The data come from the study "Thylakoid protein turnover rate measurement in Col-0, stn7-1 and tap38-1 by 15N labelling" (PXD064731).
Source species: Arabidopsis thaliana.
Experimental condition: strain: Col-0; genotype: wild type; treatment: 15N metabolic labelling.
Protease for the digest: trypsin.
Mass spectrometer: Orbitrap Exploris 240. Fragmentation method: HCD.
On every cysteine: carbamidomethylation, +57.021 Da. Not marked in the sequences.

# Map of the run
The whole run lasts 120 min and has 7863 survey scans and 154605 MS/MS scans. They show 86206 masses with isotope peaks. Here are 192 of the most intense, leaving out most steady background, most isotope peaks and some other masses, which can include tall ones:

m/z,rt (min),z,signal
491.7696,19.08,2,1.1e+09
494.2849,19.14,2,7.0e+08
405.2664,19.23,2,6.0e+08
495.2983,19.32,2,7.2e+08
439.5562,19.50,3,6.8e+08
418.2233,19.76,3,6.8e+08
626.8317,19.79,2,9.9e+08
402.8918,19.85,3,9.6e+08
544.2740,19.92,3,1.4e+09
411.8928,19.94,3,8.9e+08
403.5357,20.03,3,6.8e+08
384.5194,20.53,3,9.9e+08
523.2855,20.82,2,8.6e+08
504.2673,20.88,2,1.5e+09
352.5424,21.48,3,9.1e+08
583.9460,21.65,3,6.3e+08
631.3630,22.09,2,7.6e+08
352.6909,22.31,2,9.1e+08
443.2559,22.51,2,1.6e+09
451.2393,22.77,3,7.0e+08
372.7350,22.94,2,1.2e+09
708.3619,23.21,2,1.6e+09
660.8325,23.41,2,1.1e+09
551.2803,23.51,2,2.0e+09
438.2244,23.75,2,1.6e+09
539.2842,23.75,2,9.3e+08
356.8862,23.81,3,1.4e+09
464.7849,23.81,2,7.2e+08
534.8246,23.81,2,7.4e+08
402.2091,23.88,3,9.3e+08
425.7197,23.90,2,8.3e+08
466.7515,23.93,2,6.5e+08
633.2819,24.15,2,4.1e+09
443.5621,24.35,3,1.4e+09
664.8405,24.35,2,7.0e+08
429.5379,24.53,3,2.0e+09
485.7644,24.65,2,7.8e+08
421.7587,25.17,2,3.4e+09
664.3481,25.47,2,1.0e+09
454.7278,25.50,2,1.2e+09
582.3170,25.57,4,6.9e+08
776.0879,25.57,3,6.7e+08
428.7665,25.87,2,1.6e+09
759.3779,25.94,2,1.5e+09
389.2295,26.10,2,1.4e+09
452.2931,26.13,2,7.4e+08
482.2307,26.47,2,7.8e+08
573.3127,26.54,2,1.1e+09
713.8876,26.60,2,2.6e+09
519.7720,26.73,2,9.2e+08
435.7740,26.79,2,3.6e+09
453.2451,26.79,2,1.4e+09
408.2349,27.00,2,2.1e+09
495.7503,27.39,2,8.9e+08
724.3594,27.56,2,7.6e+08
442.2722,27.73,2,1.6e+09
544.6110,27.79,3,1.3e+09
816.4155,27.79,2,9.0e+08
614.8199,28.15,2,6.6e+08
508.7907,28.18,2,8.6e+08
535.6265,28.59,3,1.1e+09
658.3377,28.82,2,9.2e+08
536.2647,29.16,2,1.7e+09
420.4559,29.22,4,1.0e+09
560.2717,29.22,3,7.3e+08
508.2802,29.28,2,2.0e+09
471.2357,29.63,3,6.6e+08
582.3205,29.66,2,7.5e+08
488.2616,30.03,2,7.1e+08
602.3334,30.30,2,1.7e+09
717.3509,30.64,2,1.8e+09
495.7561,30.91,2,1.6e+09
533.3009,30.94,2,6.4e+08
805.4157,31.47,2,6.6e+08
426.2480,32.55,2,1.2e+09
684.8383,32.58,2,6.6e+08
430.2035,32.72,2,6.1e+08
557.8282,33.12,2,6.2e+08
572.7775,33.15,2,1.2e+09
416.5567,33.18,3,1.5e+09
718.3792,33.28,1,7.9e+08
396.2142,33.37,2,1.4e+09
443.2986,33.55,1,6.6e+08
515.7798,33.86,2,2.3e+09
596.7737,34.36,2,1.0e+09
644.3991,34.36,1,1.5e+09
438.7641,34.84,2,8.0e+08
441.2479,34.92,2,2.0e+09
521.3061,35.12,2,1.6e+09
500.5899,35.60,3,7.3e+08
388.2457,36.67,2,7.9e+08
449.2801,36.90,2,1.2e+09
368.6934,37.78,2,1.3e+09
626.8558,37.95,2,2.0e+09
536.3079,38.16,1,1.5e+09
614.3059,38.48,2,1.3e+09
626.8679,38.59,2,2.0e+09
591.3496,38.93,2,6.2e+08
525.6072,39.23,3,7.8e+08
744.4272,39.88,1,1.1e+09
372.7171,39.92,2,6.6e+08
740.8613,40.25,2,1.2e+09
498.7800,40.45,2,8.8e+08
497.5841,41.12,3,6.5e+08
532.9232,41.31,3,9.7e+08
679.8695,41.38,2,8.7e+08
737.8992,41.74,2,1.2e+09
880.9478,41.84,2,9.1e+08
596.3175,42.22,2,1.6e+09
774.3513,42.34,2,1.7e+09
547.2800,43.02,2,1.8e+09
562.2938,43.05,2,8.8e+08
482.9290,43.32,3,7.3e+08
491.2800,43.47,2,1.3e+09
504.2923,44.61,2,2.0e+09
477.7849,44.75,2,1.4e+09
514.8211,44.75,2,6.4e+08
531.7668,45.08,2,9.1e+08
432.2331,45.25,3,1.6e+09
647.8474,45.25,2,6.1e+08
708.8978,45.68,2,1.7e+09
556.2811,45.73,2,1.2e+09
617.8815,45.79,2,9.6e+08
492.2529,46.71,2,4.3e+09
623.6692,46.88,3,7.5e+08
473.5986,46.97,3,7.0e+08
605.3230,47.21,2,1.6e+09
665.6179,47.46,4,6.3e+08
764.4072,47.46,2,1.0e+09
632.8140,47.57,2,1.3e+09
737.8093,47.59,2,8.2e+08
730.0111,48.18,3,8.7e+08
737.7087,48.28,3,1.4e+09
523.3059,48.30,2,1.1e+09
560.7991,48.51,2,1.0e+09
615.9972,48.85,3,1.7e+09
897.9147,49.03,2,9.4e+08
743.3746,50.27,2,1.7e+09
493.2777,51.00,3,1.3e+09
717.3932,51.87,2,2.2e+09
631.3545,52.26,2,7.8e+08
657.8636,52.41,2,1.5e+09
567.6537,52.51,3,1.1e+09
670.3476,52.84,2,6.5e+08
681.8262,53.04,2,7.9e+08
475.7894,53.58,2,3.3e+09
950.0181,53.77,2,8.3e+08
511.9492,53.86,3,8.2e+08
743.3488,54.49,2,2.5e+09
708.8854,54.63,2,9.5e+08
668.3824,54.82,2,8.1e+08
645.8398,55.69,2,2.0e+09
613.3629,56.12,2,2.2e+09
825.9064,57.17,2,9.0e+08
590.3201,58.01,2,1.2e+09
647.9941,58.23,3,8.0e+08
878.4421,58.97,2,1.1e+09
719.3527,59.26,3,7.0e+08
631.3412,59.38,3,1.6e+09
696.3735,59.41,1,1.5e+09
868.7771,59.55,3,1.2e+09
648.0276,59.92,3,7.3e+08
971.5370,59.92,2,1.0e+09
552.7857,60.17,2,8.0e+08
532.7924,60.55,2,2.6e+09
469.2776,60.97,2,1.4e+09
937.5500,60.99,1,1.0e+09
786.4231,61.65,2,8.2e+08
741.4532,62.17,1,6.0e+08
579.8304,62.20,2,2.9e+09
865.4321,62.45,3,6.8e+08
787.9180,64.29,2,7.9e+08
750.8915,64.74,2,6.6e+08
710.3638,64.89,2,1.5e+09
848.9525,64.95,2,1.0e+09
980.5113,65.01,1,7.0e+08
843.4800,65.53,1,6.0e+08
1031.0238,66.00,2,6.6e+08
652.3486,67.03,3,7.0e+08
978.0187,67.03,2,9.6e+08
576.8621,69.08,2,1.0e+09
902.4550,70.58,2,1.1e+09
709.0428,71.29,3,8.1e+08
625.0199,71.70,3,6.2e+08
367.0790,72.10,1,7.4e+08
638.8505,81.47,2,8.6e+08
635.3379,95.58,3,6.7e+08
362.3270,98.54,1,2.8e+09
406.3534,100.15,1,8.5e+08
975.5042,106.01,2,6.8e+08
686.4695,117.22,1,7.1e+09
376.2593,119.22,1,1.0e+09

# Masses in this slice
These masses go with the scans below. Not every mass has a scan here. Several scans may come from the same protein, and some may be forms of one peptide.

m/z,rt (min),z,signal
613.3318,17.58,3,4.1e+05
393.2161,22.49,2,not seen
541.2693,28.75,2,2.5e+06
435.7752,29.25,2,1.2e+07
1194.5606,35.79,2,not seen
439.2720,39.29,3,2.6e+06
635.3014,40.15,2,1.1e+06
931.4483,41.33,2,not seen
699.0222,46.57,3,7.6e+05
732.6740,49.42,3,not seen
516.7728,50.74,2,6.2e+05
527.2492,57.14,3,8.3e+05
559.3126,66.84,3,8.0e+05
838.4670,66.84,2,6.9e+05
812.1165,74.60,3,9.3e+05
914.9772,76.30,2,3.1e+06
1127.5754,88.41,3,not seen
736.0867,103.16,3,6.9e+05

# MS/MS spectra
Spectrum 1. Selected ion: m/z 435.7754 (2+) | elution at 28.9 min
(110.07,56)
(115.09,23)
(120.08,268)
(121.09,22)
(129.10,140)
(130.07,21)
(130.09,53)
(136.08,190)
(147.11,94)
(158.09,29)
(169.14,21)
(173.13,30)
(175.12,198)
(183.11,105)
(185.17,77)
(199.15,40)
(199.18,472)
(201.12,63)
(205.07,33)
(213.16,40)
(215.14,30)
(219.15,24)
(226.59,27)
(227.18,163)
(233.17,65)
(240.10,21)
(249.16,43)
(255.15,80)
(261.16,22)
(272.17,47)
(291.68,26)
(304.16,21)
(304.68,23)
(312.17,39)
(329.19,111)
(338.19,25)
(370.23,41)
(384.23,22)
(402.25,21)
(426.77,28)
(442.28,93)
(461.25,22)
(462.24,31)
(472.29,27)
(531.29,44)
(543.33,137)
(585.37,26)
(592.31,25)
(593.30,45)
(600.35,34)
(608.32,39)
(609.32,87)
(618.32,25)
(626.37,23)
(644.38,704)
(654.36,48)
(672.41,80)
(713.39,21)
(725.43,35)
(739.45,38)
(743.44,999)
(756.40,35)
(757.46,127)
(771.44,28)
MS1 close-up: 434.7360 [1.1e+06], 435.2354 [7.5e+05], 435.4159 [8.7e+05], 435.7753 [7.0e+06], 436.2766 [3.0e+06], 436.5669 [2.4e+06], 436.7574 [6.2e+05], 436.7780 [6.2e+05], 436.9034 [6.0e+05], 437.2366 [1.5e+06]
Peptide matches: {"LLTTLGPR": "99%"}
Explained peaks:
* 158.09 = y(1)-NH3
* 175.12 = y(1)
* 199.18 = a(2)
* 215.14 = int(LT)
* 227.18 = b(2)
* 255.15 = y(2)-NH3
* 272.17 = y(2)
* 312.17 = y(3)-NH3
* 329.19 = y(3)
* 370.23 = y(7)-H2O++
* 426.77 = prec-H2O++
* 442.28 = y(4)
* 543.33 = y(5)
* 626.37 = y(6)-H2O
* 644.38 = y(6)
* 739.45 = y(7)-H2O
* 757.46 = y(7)

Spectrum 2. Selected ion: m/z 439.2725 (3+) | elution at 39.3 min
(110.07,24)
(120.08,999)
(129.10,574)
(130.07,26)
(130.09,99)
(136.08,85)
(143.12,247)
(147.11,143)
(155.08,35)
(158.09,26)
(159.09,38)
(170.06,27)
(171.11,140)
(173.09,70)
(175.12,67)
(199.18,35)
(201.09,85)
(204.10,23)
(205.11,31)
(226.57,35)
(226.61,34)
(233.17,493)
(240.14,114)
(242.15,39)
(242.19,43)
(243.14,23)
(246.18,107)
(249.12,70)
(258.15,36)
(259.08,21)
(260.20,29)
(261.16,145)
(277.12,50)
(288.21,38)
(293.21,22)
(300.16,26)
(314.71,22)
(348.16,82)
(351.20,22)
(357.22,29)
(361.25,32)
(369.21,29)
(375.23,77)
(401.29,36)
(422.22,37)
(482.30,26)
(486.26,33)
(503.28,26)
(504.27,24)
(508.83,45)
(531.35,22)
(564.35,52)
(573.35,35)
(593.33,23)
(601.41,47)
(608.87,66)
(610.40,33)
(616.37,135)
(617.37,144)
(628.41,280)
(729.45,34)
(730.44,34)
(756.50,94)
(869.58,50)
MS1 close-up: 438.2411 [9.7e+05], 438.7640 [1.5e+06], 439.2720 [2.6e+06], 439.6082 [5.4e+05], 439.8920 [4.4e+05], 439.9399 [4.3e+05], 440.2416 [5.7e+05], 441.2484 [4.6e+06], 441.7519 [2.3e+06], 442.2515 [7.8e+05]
Peptide matches: {"VAEFLKPGITLK": "99%"}
Explained peaks:
* 120.08 = immonium F
* 129.10 = y(1)-H2O
* 130.09 = y(1)-NH3
* 143.12 = a(2)
* 147.11 = y(1)
* 155.08 = int(PG)
* 171.11 = b(2)
* 173.09 = int(AE-CO)
* 201.09 = int(AE)
* 233.17 = int(FL-CO)
* 242.19 = y(2)-H2O
* 249.12 = int(EF-CO)
* 260.20 = y(2)
* 261.16 = int(FL)
* 277.12 = int(EF)
* 300.16 = b(3)
* 314.71 = y(6)++
* 348.16 = int(AEF)
* 361.25 = y(3)
* 482.30 = int(PGITL)
* 508.83 = y(9)++
* 531.35 = y(5)
* 564.35 = y(10)-H2O++
* 573.35 = y(10)++
* 608.87 = y(11)++
* 610.40 = y(6)-H2O
* 628.41 = y(6)
* 756.50 = y(7)
* 869.58 = y(8)

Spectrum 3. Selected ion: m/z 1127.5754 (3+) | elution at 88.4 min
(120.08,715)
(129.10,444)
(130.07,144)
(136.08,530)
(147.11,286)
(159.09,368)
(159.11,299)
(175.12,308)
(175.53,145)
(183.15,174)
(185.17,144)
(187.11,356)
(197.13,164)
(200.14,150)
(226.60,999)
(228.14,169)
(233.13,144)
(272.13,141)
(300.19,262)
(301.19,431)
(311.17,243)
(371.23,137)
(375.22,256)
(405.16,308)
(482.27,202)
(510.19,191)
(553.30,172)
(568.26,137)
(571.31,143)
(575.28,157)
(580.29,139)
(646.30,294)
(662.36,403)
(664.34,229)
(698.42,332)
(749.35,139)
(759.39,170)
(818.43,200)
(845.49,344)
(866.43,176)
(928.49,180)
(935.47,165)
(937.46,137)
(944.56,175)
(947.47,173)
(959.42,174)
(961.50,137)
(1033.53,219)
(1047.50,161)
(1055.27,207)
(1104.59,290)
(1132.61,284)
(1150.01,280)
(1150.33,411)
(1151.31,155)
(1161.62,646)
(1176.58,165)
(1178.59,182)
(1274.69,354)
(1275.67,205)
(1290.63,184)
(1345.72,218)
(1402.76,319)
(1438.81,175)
Peptide matches: {"SVLAEAVNMDGASLDKFIEQQVTNSGWIVEK via the M+2 peak": "80%", "SVLAEAVN[Deamidated]MDGASLDKFIEQQVTNSGWIVEK via the M+1 peak": "5%"}
The 1 Da shift has two readings: isotope or deamidation.
Explained peaks under the best match:
* 120.08 = immonium F
* 129.10 = y(1)-H2O
* 130.07 = y(2)-NH3++
* 147.11 = y(1)
* 159.09 = immonium W
* 159.11 = a(2)
* 187.11 = b(2)
* 272.13 = int(AEA)
* 300.19 = b(3)
* 371.23 = b(4)
* 375.22 = y(3)
* 482.27 = b(5)-H2O
* 553.30 = b(6)-H2O
* 571.31 = b(6)
* 759.39 = y(13)++
* 1033.53 = y(9)
* 1132.61 = y(10)

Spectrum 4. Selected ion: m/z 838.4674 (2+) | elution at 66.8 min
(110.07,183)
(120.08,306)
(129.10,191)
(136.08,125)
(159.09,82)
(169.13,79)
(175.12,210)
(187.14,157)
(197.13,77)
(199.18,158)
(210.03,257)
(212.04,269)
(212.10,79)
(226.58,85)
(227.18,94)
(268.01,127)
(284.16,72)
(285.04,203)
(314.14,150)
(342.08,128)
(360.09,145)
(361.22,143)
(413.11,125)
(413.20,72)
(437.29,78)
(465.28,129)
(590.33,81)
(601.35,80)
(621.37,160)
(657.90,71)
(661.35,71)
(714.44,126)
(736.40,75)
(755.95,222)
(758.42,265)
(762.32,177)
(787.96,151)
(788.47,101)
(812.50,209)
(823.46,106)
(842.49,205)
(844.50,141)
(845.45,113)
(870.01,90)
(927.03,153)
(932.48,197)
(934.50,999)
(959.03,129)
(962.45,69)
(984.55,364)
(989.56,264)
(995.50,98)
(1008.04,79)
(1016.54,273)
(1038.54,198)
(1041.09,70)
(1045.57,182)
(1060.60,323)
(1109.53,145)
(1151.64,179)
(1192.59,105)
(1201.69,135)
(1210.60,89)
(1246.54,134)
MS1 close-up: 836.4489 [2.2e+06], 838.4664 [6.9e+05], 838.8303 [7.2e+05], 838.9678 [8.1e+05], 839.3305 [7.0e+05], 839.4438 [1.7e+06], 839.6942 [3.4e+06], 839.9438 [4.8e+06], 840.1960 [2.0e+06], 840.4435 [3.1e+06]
Peptide matches: {"STLSNLAFGNVLAAAAR": "90%"}
Explained peaks:
* 120.08 = immonium F
* 175.12 = y(1)
* 284.16 = b(3)-H2O
* 842.49 = y(9)
* 989.56 = y(10)
* 1060.60 = y(11)

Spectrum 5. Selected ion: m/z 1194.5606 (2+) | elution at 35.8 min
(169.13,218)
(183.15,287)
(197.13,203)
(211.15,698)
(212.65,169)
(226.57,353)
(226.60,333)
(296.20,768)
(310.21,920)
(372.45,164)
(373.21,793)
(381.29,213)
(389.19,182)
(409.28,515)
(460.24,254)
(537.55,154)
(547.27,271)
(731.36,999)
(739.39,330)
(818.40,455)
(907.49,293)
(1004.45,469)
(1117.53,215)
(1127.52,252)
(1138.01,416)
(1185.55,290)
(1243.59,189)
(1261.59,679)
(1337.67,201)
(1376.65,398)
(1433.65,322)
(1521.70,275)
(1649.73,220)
Peptide matches: {"IPVVSQDESGN[Deamidated]GSLGESPSSSPEK": "98%"}
Explained peaks:
* 169.13 = int(PV-CO)
* 183.15 = a(2)
* 197.13 = int(PV)
* 211.15 = b(2)
* 296.20 = int(PVV)
* 310.21 = b(3)
* 373.21 = y(3)
* 381.29 = a(4)
* 409.28 = b(4)
* 460.24 = y(4)
* 547.27 = y(5)
* 731.36 = y(7)
* 739.39 = b(7)
* 818.40 = y(8)
* 1004.45 = y(10)
* 1117.53 = y(11)
* 1127.52 = b(11)
* 1138.01 = y(23)++
* 1185.55 = prec-H2O++
* 1243.59 = y(13)-H2O
* 1261.59 = y(13)
* 1433.65 = y(15)
* 1649.73 = y(17)

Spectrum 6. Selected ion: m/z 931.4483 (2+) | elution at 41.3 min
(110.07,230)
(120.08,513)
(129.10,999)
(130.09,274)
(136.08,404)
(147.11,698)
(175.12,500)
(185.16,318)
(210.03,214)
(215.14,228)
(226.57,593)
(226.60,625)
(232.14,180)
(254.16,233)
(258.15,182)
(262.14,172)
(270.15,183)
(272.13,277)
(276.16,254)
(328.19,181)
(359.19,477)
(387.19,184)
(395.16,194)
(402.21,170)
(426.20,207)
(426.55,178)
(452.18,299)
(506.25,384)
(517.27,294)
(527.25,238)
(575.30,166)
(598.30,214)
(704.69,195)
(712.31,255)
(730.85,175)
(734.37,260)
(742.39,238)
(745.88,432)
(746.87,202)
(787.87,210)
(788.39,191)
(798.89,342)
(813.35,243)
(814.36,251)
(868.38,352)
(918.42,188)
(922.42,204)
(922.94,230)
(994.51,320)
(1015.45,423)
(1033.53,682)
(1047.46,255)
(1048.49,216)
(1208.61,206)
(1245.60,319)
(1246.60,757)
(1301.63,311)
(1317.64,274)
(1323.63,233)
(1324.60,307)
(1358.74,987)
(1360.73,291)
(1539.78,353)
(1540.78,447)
Peptide matches: {"SSLNHDDVFILDTEEK": "99%"}
Explained peaks:
* 110.07 = immonium H
* 120.08 = immonium F
* 129.10 = y(1)-H2O
* 130.09 = y(1)-NH3
* 147.11 = y(1)
* 258.15 = y(2)-H2O
* 270.15 = b(3)-H2O
* 276.16 = y(2)
* 387.19 = y(3)-H2O
* 506.25 = y(4)
* 730.85 = y(12)++
* 787.87 = y(13)++
* 868.38 = b(8)
* 922.94 = prec-NH3++
* 994.51 = y(8)
* 1015.45 = b(9)
* 1208.61 = y(10)
* 1323.63 = y(11)

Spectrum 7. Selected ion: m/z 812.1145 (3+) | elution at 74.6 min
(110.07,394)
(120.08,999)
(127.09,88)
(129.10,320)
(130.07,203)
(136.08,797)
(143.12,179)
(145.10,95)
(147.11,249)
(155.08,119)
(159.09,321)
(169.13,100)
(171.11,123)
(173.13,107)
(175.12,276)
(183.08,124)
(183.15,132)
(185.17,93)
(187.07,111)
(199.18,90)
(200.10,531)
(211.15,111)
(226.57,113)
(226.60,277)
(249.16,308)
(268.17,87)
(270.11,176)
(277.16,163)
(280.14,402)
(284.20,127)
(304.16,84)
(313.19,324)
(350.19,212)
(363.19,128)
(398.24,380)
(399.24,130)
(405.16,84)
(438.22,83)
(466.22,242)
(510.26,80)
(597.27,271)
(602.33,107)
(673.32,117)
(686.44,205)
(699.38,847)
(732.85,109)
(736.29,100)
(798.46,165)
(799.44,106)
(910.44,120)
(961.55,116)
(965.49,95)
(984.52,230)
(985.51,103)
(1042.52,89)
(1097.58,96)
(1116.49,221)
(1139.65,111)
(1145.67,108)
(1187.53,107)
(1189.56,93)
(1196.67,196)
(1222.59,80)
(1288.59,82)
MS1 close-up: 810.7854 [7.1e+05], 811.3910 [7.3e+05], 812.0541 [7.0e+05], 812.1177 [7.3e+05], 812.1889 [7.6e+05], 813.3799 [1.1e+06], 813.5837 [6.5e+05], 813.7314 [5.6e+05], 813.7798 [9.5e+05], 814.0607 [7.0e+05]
Peptide matches: {"IYEGKEPPQFVALFQPMVVLK via the M+1 peak": "35%"}
Explained peaks:
* 120.08 = immonium F
* 129.10 = y(1)-H2O
* 136.08 = immonium Y
* 147.11 = y(1)
* 249.16 = a(2)
* 277.16 = b(2)
* 284.20 = int(VAL)
* 399.24 = y(7)-NH3++
* 686.44 = y(6)
* 961.55 = y(8)
* 1042.52 = b(9)
* 1145.67 = y(10)

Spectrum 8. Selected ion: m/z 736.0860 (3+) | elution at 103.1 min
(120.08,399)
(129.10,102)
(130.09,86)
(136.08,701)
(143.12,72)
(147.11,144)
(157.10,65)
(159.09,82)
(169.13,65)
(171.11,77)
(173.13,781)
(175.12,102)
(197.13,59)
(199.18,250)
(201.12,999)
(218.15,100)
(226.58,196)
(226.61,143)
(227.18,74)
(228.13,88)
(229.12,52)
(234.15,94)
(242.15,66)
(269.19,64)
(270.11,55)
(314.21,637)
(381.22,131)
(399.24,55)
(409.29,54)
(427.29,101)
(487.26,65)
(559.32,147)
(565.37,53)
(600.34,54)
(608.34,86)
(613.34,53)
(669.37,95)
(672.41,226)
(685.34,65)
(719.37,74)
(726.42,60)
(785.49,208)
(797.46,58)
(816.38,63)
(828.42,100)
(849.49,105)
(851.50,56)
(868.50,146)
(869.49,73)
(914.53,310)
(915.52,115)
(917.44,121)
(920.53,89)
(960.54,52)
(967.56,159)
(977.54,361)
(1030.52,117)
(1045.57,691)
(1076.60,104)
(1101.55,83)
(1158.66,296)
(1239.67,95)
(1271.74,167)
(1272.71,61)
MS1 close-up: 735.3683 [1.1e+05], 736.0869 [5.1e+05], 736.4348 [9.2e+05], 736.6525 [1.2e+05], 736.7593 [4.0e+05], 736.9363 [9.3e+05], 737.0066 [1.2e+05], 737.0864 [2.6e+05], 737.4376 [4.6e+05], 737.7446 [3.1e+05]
Peptide matches: {"LGMTPLLAAVYVGALQNIFSK": "99%"}
Explained peaks:
* 120.08 = immonium F
* 129.10 = y(1)-H2O
* 130.09 = y(1)-NH3
* 136.08 = immonium Y
* 143.12 = a(2)
* 147.11 = y(1)
* 171.11 = b(2)
* 228.13 = int(VGA)
* 234.15 = y(2)
* 242.15 = int(AAV)
* 381.22 = y(3)
* 565.37 = int(PLLAAV)
* 608.34 = y(5)
* 613.34 = b(6)
* 719.37 = y(6)-NH3
* 726.42 = b(7)
* 797.46 = b(8)
* 849.49 = y(7)
* 868.50 = b(9)
* 920.53 = y(8)
* 967.56 = b(10)
* 977.54 = y(9)
* 1076.60 = y(10)
* 1239.67 = y(11)
Looks chimeric with: TVLIMELINNIAK/2 at m/z 736.43, with b(2) 201.12, y(2) 218.15, b(3) 314.21, b(4) 427.29, y(5) 559.32, y(7) 785.49, y(8) 914.53, y(9) 1045.57, y(10) 1158.66, y(11) 1271.74

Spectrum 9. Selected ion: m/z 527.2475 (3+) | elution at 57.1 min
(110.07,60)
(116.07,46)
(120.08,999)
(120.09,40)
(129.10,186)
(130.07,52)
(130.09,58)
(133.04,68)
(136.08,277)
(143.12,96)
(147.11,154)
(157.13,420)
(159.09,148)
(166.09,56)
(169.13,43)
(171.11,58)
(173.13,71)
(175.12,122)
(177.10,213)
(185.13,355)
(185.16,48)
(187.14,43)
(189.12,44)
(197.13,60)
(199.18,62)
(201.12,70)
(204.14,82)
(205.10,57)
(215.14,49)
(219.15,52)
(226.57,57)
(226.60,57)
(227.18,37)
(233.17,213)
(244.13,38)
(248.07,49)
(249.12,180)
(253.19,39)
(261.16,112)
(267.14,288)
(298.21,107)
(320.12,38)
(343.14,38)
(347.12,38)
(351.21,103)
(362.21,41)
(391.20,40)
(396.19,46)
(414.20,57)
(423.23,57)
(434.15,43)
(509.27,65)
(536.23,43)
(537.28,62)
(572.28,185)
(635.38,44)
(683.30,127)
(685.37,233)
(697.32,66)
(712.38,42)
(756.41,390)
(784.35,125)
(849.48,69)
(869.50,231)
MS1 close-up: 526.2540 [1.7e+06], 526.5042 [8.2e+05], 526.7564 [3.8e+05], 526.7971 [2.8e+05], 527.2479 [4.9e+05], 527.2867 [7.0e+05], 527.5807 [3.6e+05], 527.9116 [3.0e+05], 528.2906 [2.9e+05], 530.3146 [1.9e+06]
Peptide matches: {"KDEYFLSCWFGK": "99%"}
Explained peaks:
* 120.08 = immonium F
* 129.10 = y(1)-H2O
* 130.09 = y(1)-NH3
* 133.04 = immonium C(cam)
* 136.08 = immonium Y
* 147.11 = y(1)
* 159.09 = immonium W
* 204.14 = y(2)
* 244.13 = b(2)
* 351.21 = y(3)
* 536.23 = b(4)
* 537.28 = y(4)
* 683.30 = b(5)
* 697.32 = y(5)
* 784.35 = y(6)

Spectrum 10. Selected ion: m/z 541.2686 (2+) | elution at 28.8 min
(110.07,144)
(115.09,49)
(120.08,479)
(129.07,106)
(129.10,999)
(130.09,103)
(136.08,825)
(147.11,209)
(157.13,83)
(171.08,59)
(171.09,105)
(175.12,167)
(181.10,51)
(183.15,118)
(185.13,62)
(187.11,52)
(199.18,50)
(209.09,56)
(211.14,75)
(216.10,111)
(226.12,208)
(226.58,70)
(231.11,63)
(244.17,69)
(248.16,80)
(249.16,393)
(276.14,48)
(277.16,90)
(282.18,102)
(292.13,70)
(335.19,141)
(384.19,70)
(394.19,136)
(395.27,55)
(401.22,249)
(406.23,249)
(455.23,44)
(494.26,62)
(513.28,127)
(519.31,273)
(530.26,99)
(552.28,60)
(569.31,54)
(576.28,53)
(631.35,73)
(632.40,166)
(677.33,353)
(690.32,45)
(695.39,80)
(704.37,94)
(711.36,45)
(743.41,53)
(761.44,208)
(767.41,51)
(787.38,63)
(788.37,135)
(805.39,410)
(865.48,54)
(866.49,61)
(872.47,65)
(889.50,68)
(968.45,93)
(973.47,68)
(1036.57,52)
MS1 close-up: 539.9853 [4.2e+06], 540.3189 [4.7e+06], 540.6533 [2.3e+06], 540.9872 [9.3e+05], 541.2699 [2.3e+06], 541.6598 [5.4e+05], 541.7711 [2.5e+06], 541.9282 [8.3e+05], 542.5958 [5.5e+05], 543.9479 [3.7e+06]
Peptide matches: {"LYQFEPER": "99%"}
Explained peaks:
* 120.08 = immonium F
* 136.08 = immonium Y
* 175.12 = y(1)
* 249.16 = a(2)
* 276.14 = int(QF)
* 277.16 = b(2)
* 292.13 = int(YQ)
* 384.19 = y(3)-NH3
* 394.19 = y(6)-H2O++
* 401.22 = y(3)
* 530.26 = y(4)
* 552.28 = b(4)
* 677.33 = y(5)
* 787.38 = y(6)-H2O
* 788.37 = y(6)-NH3
* 805.39 = y(6)
* 968.45 = y(7)

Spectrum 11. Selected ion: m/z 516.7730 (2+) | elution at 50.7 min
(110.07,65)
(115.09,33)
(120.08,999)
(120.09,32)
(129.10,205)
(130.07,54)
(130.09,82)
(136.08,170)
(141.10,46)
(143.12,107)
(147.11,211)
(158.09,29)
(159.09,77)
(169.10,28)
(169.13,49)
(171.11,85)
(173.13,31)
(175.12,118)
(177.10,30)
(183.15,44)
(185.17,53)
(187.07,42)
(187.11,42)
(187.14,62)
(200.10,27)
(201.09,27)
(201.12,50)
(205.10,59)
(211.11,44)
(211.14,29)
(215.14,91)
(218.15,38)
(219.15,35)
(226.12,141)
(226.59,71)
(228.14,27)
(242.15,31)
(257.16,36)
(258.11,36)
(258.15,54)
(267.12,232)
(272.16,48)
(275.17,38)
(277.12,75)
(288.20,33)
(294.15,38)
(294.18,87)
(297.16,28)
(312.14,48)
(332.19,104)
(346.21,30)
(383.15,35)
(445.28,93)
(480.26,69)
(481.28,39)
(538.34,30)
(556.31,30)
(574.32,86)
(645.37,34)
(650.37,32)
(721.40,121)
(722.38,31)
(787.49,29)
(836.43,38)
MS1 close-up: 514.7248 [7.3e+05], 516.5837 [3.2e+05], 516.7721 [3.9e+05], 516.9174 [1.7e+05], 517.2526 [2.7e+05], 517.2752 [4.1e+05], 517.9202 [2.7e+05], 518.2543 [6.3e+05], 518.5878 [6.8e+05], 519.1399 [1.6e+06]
Peptide matches: {"[Gln->pyro-Glu]-QTVFEIGQK": "95%"}
Explained peaks:
* 120.08 = immonium F
* 129.10 = y(1)-H2O
* 130.09 = y(1)-NH3
* 147.11 = y(1)
* 257.16 = y(2)-H2O
* 258.15 = y(2)-NH3
* 275.17 = y(2)
* 294.15 = b(3)-H2O
* 332.19 = y(3)
* 445.28 = y(4)
* 556.31 = y(5)-H2O
* 574.32 = y(5)
* 721.40 = y(6)

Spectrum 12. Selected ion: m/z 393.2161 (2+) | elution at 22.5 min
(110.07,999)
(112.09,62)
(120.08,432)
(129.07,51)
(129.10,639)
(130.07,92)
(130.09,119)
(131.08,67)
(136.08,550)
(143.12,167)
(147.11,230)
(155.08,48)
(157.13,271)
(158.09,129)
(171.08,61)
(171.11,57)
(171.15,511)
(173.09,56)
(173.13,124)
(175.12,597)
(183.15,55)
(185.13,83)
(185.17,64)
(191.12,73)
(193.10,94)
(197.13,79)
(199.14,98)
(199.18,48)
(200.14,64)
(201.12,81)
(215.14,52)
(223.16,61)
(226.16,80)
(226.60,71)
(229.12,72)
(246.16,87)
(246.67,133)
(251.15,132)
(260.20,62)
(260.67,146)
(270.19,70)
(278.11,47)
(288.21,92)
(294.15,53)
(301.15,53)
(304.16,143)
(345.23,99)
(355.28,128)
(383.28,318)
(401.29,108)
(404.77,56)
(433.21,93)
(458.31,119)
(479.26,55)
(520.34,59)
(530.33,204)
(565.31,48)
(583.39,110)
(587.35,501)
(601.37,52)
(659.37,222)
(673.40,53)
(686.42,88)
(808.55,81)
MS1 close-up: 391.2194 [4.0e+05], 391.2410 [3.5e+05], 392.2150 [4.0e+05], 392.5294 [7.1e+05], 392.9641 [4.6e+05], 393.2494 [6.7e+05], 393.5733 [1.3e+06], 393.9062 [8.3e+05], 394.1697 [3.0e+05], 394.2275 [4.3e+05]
Peptide matches: no peptide assigned

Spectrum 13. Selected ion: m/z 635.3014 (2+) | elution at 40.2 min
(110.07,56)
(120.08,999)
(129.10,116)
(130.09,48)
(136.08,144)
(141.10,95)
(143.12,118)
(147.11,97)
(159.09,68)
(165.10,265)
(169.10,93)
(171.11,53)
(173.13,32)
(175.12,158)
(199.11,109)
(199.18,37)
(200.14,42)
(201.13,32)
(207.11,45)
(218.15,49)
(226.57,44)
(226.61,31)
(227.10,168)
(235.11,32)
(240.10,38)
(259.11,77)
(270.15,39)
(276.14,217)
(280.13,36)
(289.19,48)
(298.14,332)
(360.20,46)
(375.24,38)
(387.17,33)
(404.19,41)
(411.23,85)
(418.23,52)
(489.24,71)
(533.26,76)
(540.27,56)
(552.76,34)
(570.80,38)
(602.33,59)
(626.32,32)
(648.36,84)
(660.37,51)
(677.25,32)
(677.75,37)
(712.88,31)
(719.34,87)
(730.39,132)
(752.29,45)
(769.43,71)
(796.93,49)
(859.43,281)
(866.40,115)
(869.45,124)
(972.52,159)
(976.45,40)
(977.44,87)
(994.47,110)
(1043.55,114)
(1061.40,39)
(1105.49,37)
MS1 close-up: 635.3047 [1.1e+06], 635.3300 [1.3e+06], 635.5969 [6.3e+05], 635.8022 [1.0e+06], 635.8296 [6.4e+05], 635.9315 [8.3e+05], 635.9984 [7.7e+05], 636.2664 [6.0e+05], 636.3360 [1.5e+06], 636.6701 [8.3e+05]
Peptide matches: {"FQQFWDEAAK": "99%"}
Explained peaks:
* 120.08 = immonium F
* 129.10 = y(1)-H2O
* 130.09 = y(1)-NH3
* 147.11 = y(1)
* 159.09 = immonium W
* 200.14 = y(2)-H2O
* 201.13 = y(2)-NH3
* 218.15 = y(2)
* 259.11 = b(2)-NH3
* 276.14 = b(2)
* 289.19 = y(3)
* 387.17 = b(3)-NH3
* 404.19 = b(3)
* 418.23 = y(4)
* 533.26 = y(5)
* 552.76 = y(9)-H2O++
* 719.34 = y(6)
* 866.40 = y(7)
* 976.45 = y(8)-H2O
* 977.44 = y(8)-NH3
* 994.47 = y(8)

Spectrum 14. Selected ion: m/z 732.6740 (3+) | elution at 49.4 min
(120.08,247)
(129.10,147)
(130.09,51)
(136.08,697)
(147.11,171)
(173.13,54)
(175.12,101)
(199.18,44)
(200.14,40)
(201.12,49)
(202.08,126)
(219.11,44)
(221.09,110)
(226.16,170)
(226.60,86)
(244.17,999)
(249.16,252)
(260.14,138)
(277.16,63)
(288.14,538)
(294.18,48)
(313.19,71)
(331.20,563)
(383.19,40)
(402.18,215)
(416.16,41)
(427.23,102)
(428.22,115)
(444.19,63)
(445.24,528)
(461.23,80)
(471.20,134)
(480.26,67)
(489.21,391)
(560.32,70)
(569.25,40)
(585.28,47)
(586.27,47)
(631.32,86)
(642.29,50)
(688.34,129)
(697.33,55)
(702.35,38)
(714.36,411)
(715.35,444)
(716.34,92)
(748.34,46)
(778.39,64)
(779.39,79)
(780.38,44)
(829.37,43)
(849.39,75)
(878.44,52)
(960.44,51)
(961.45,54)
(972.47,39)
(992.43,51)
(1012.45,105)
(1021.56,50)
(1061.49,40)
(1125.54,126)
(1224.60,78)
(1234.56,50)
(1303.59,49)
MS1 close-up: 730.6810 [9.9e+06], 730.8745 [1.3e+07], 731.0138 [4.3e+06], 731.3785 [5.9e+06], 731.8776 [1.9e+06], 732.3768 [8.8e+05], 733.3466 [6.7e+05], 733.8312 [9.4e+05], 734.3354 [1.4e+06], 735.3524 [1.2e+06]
Peptide matches: {"LYSGDCYLVLYTYHSGER": "90%"}
Explained peaks:
* 136.08 = immonium Y
* 175.12 = y(1)
* 249.16 = a(2)
* 277.16 = b(2)
* 585.28 = y(5)
* 748.34 = y(6)
* 849.39 = y(7)
* 960.44 = y(16)++
* 1012.45 = y(8)
* 1125.54 = y(9)
* 1224.60 = y(10)

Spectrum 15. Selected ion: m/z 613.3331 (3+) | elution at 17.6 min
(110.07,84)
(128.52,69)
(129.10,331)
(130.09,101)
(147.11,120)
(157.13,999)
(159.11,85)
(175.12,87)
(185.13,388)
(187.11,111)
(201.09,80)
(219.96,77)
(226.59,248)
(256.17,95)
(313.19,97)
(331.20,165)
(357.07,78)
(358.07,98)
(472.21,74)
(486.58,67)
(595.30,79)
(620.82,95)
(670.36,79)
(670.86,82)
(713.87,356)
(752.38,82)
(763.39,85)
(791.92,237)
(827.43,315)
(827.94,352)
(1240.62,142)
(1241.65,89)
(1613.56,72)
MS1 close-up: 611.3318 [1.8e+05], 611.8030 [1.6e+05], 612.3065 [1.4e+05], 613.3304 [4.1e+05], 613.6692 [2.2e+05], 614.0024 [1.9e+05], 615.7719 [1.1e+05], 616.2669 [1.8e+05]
Peptide matches: {"AIAGVSVTAQQEHSKPSK": "90%"}
Explained peaks:
* 110.07 = immonium H
* 129.10 = y(1)-H2O
* 130.09 = y(1)-NH3
* 147.11 = y(1)
* 157.13 = a(2)
* 159.11 = int(VS-CO)
* 185.13 = b(2)
* 187.11 = int(VS)
* 256.17 = b(3)
* 313.19 = b(4)
* 331.20 = y(3)
* 620.82 = y(11)++
* 670.36 = y(12)++
* 670.86 = y(12)++ isotope
* 713.87 = y(13)++
* 763.39 = y(14)++
* 791.92 = y(15)++
* 827.43 = y(16)++
* 827.94 = y(16)++ isotope
* 1240.62 = y(11)

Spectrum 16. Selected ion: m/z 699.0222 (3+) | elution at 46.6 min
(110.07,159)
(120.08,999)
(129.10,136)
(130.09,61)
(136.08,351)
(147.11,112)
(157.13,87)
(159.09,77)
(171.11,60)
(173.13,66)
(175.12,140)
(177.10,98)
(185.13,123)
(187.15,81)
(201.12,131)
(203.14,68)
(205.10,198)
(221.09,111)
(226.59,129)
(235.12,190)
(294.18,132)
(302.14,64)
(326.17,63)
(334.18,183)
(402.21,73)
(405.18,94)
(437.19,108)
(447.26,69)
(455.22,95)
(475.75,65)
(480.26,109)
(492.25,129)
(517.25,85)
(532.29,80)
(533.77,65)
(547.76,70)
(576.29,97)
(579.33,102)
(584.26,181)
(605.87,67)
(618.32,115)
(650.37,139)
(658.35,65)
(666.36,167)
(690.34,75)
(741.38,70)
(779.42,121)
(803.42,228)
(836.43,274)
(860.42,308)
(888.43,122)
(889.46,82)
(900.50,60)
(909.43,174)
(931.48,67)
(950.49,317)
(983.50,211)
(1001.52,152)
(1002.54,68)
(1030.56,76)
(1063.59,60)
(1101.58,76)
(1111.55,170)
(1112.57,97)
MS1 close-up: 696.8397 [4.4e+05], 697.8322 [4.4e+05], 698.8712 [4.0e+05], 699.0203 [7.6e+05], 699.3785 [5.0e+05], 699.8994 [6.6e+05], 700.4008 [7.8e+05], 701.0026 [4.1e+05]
Peptide matches: {"ASSETIRDPHLFSFAFNR": "90%"}
Explained peaks:
* 110.07 = immonium H
* 120.08 = immonium F
* 175.12 = y(1)
* 492.25 = y(8)-H2O++
* 547.76 = b(10)++
* 618.32 = y(10)++
* 741.38 = y(6)
* 860.42 = b(8)
* 888.43 = y(7)
* 983.50 = y(8)-H2O
* 1001.52 = y(8)

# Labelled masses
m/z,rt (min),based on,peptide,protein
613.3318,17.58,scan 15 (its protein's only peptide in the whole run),AIAGVSVTAQQEHSKPSK,OTU5 (rests on one peptide)
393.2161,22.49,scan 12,unassigned,-
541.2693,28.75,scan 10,LYQFEPER,TIF3K1
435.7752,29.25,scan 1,LLTTLGPR,AATP1
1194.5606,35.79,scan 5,IPVVSQDESGN[Deamidated]GSLGESPSSSPEK,AATP1
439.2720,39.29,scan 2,VAEFLKPGITLK,VLN2
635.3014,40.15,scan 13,FQQFWDEAAK,TIF3K1
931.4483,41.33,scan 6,SSLNHDDVFILDTEEK,VLN2
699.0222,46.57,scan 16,ASSETIRDPHLFSFAFNR,VLN2
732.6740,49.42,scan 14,LYSGDCYLVLYTYHSGER,VLN2 (or a close relative)
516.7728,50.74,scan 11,[Gln->pyro-Glu]-QTVFEIGQK,VLN2
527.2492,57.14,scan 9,KDEYFLSCWFGK,VLN2
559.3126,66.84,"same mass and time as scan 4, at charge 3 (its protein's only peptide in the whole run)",STLSNLAFGNVLAAAAR,PLP3B (rests on one peptide)
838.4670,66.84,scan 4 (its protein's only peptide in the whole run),STLSNLAFGNVLAAAAR,PLP3B (rests on one peptide)
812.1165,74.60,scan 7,IYEGKEPPQFVALFQPMVVLK via the M+1 peak (only a guess),"VLN2, if the peptide is right"
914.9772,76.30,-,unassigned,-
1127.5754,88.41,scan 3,SVLAEAVNMDGASLDKFIEQQVTNSGWIVEK via the M+2 peak (uncertain),TIF3K1
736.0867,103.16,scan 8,LGMTPLLAAVYVGALQNIFSK,AATP1 (or a close relative)

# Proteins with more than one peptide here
- Scans 1, 5 and 8: 3 peptides of ADP,ATP carrier protein 1, chloroplastic (AATP1, Q39002). These scans cover residues 218-225, 469-489 and 595-618 of its 624 residues. 1 of the peptides could also come from a close relative.
- Scans 2, 6, 9, 11, 14 and 16: 6 peptides of Villin-2 (VLN2, O81644). These scans cover residues 158-173, 413-442, 576-587, 613-630 and 674-682 of its 976 residues. 1 of the peptides could also come from a close relative. Scan 7 may belong here too.
- Scans 3, 10 and 13: 3 peptides of Eukaryotic translation initiation factor 3 subunit K (TIF3K1, Q9SZA3). These scans cover residues 55-62, 116-125 and 158-188 of its 226 residues.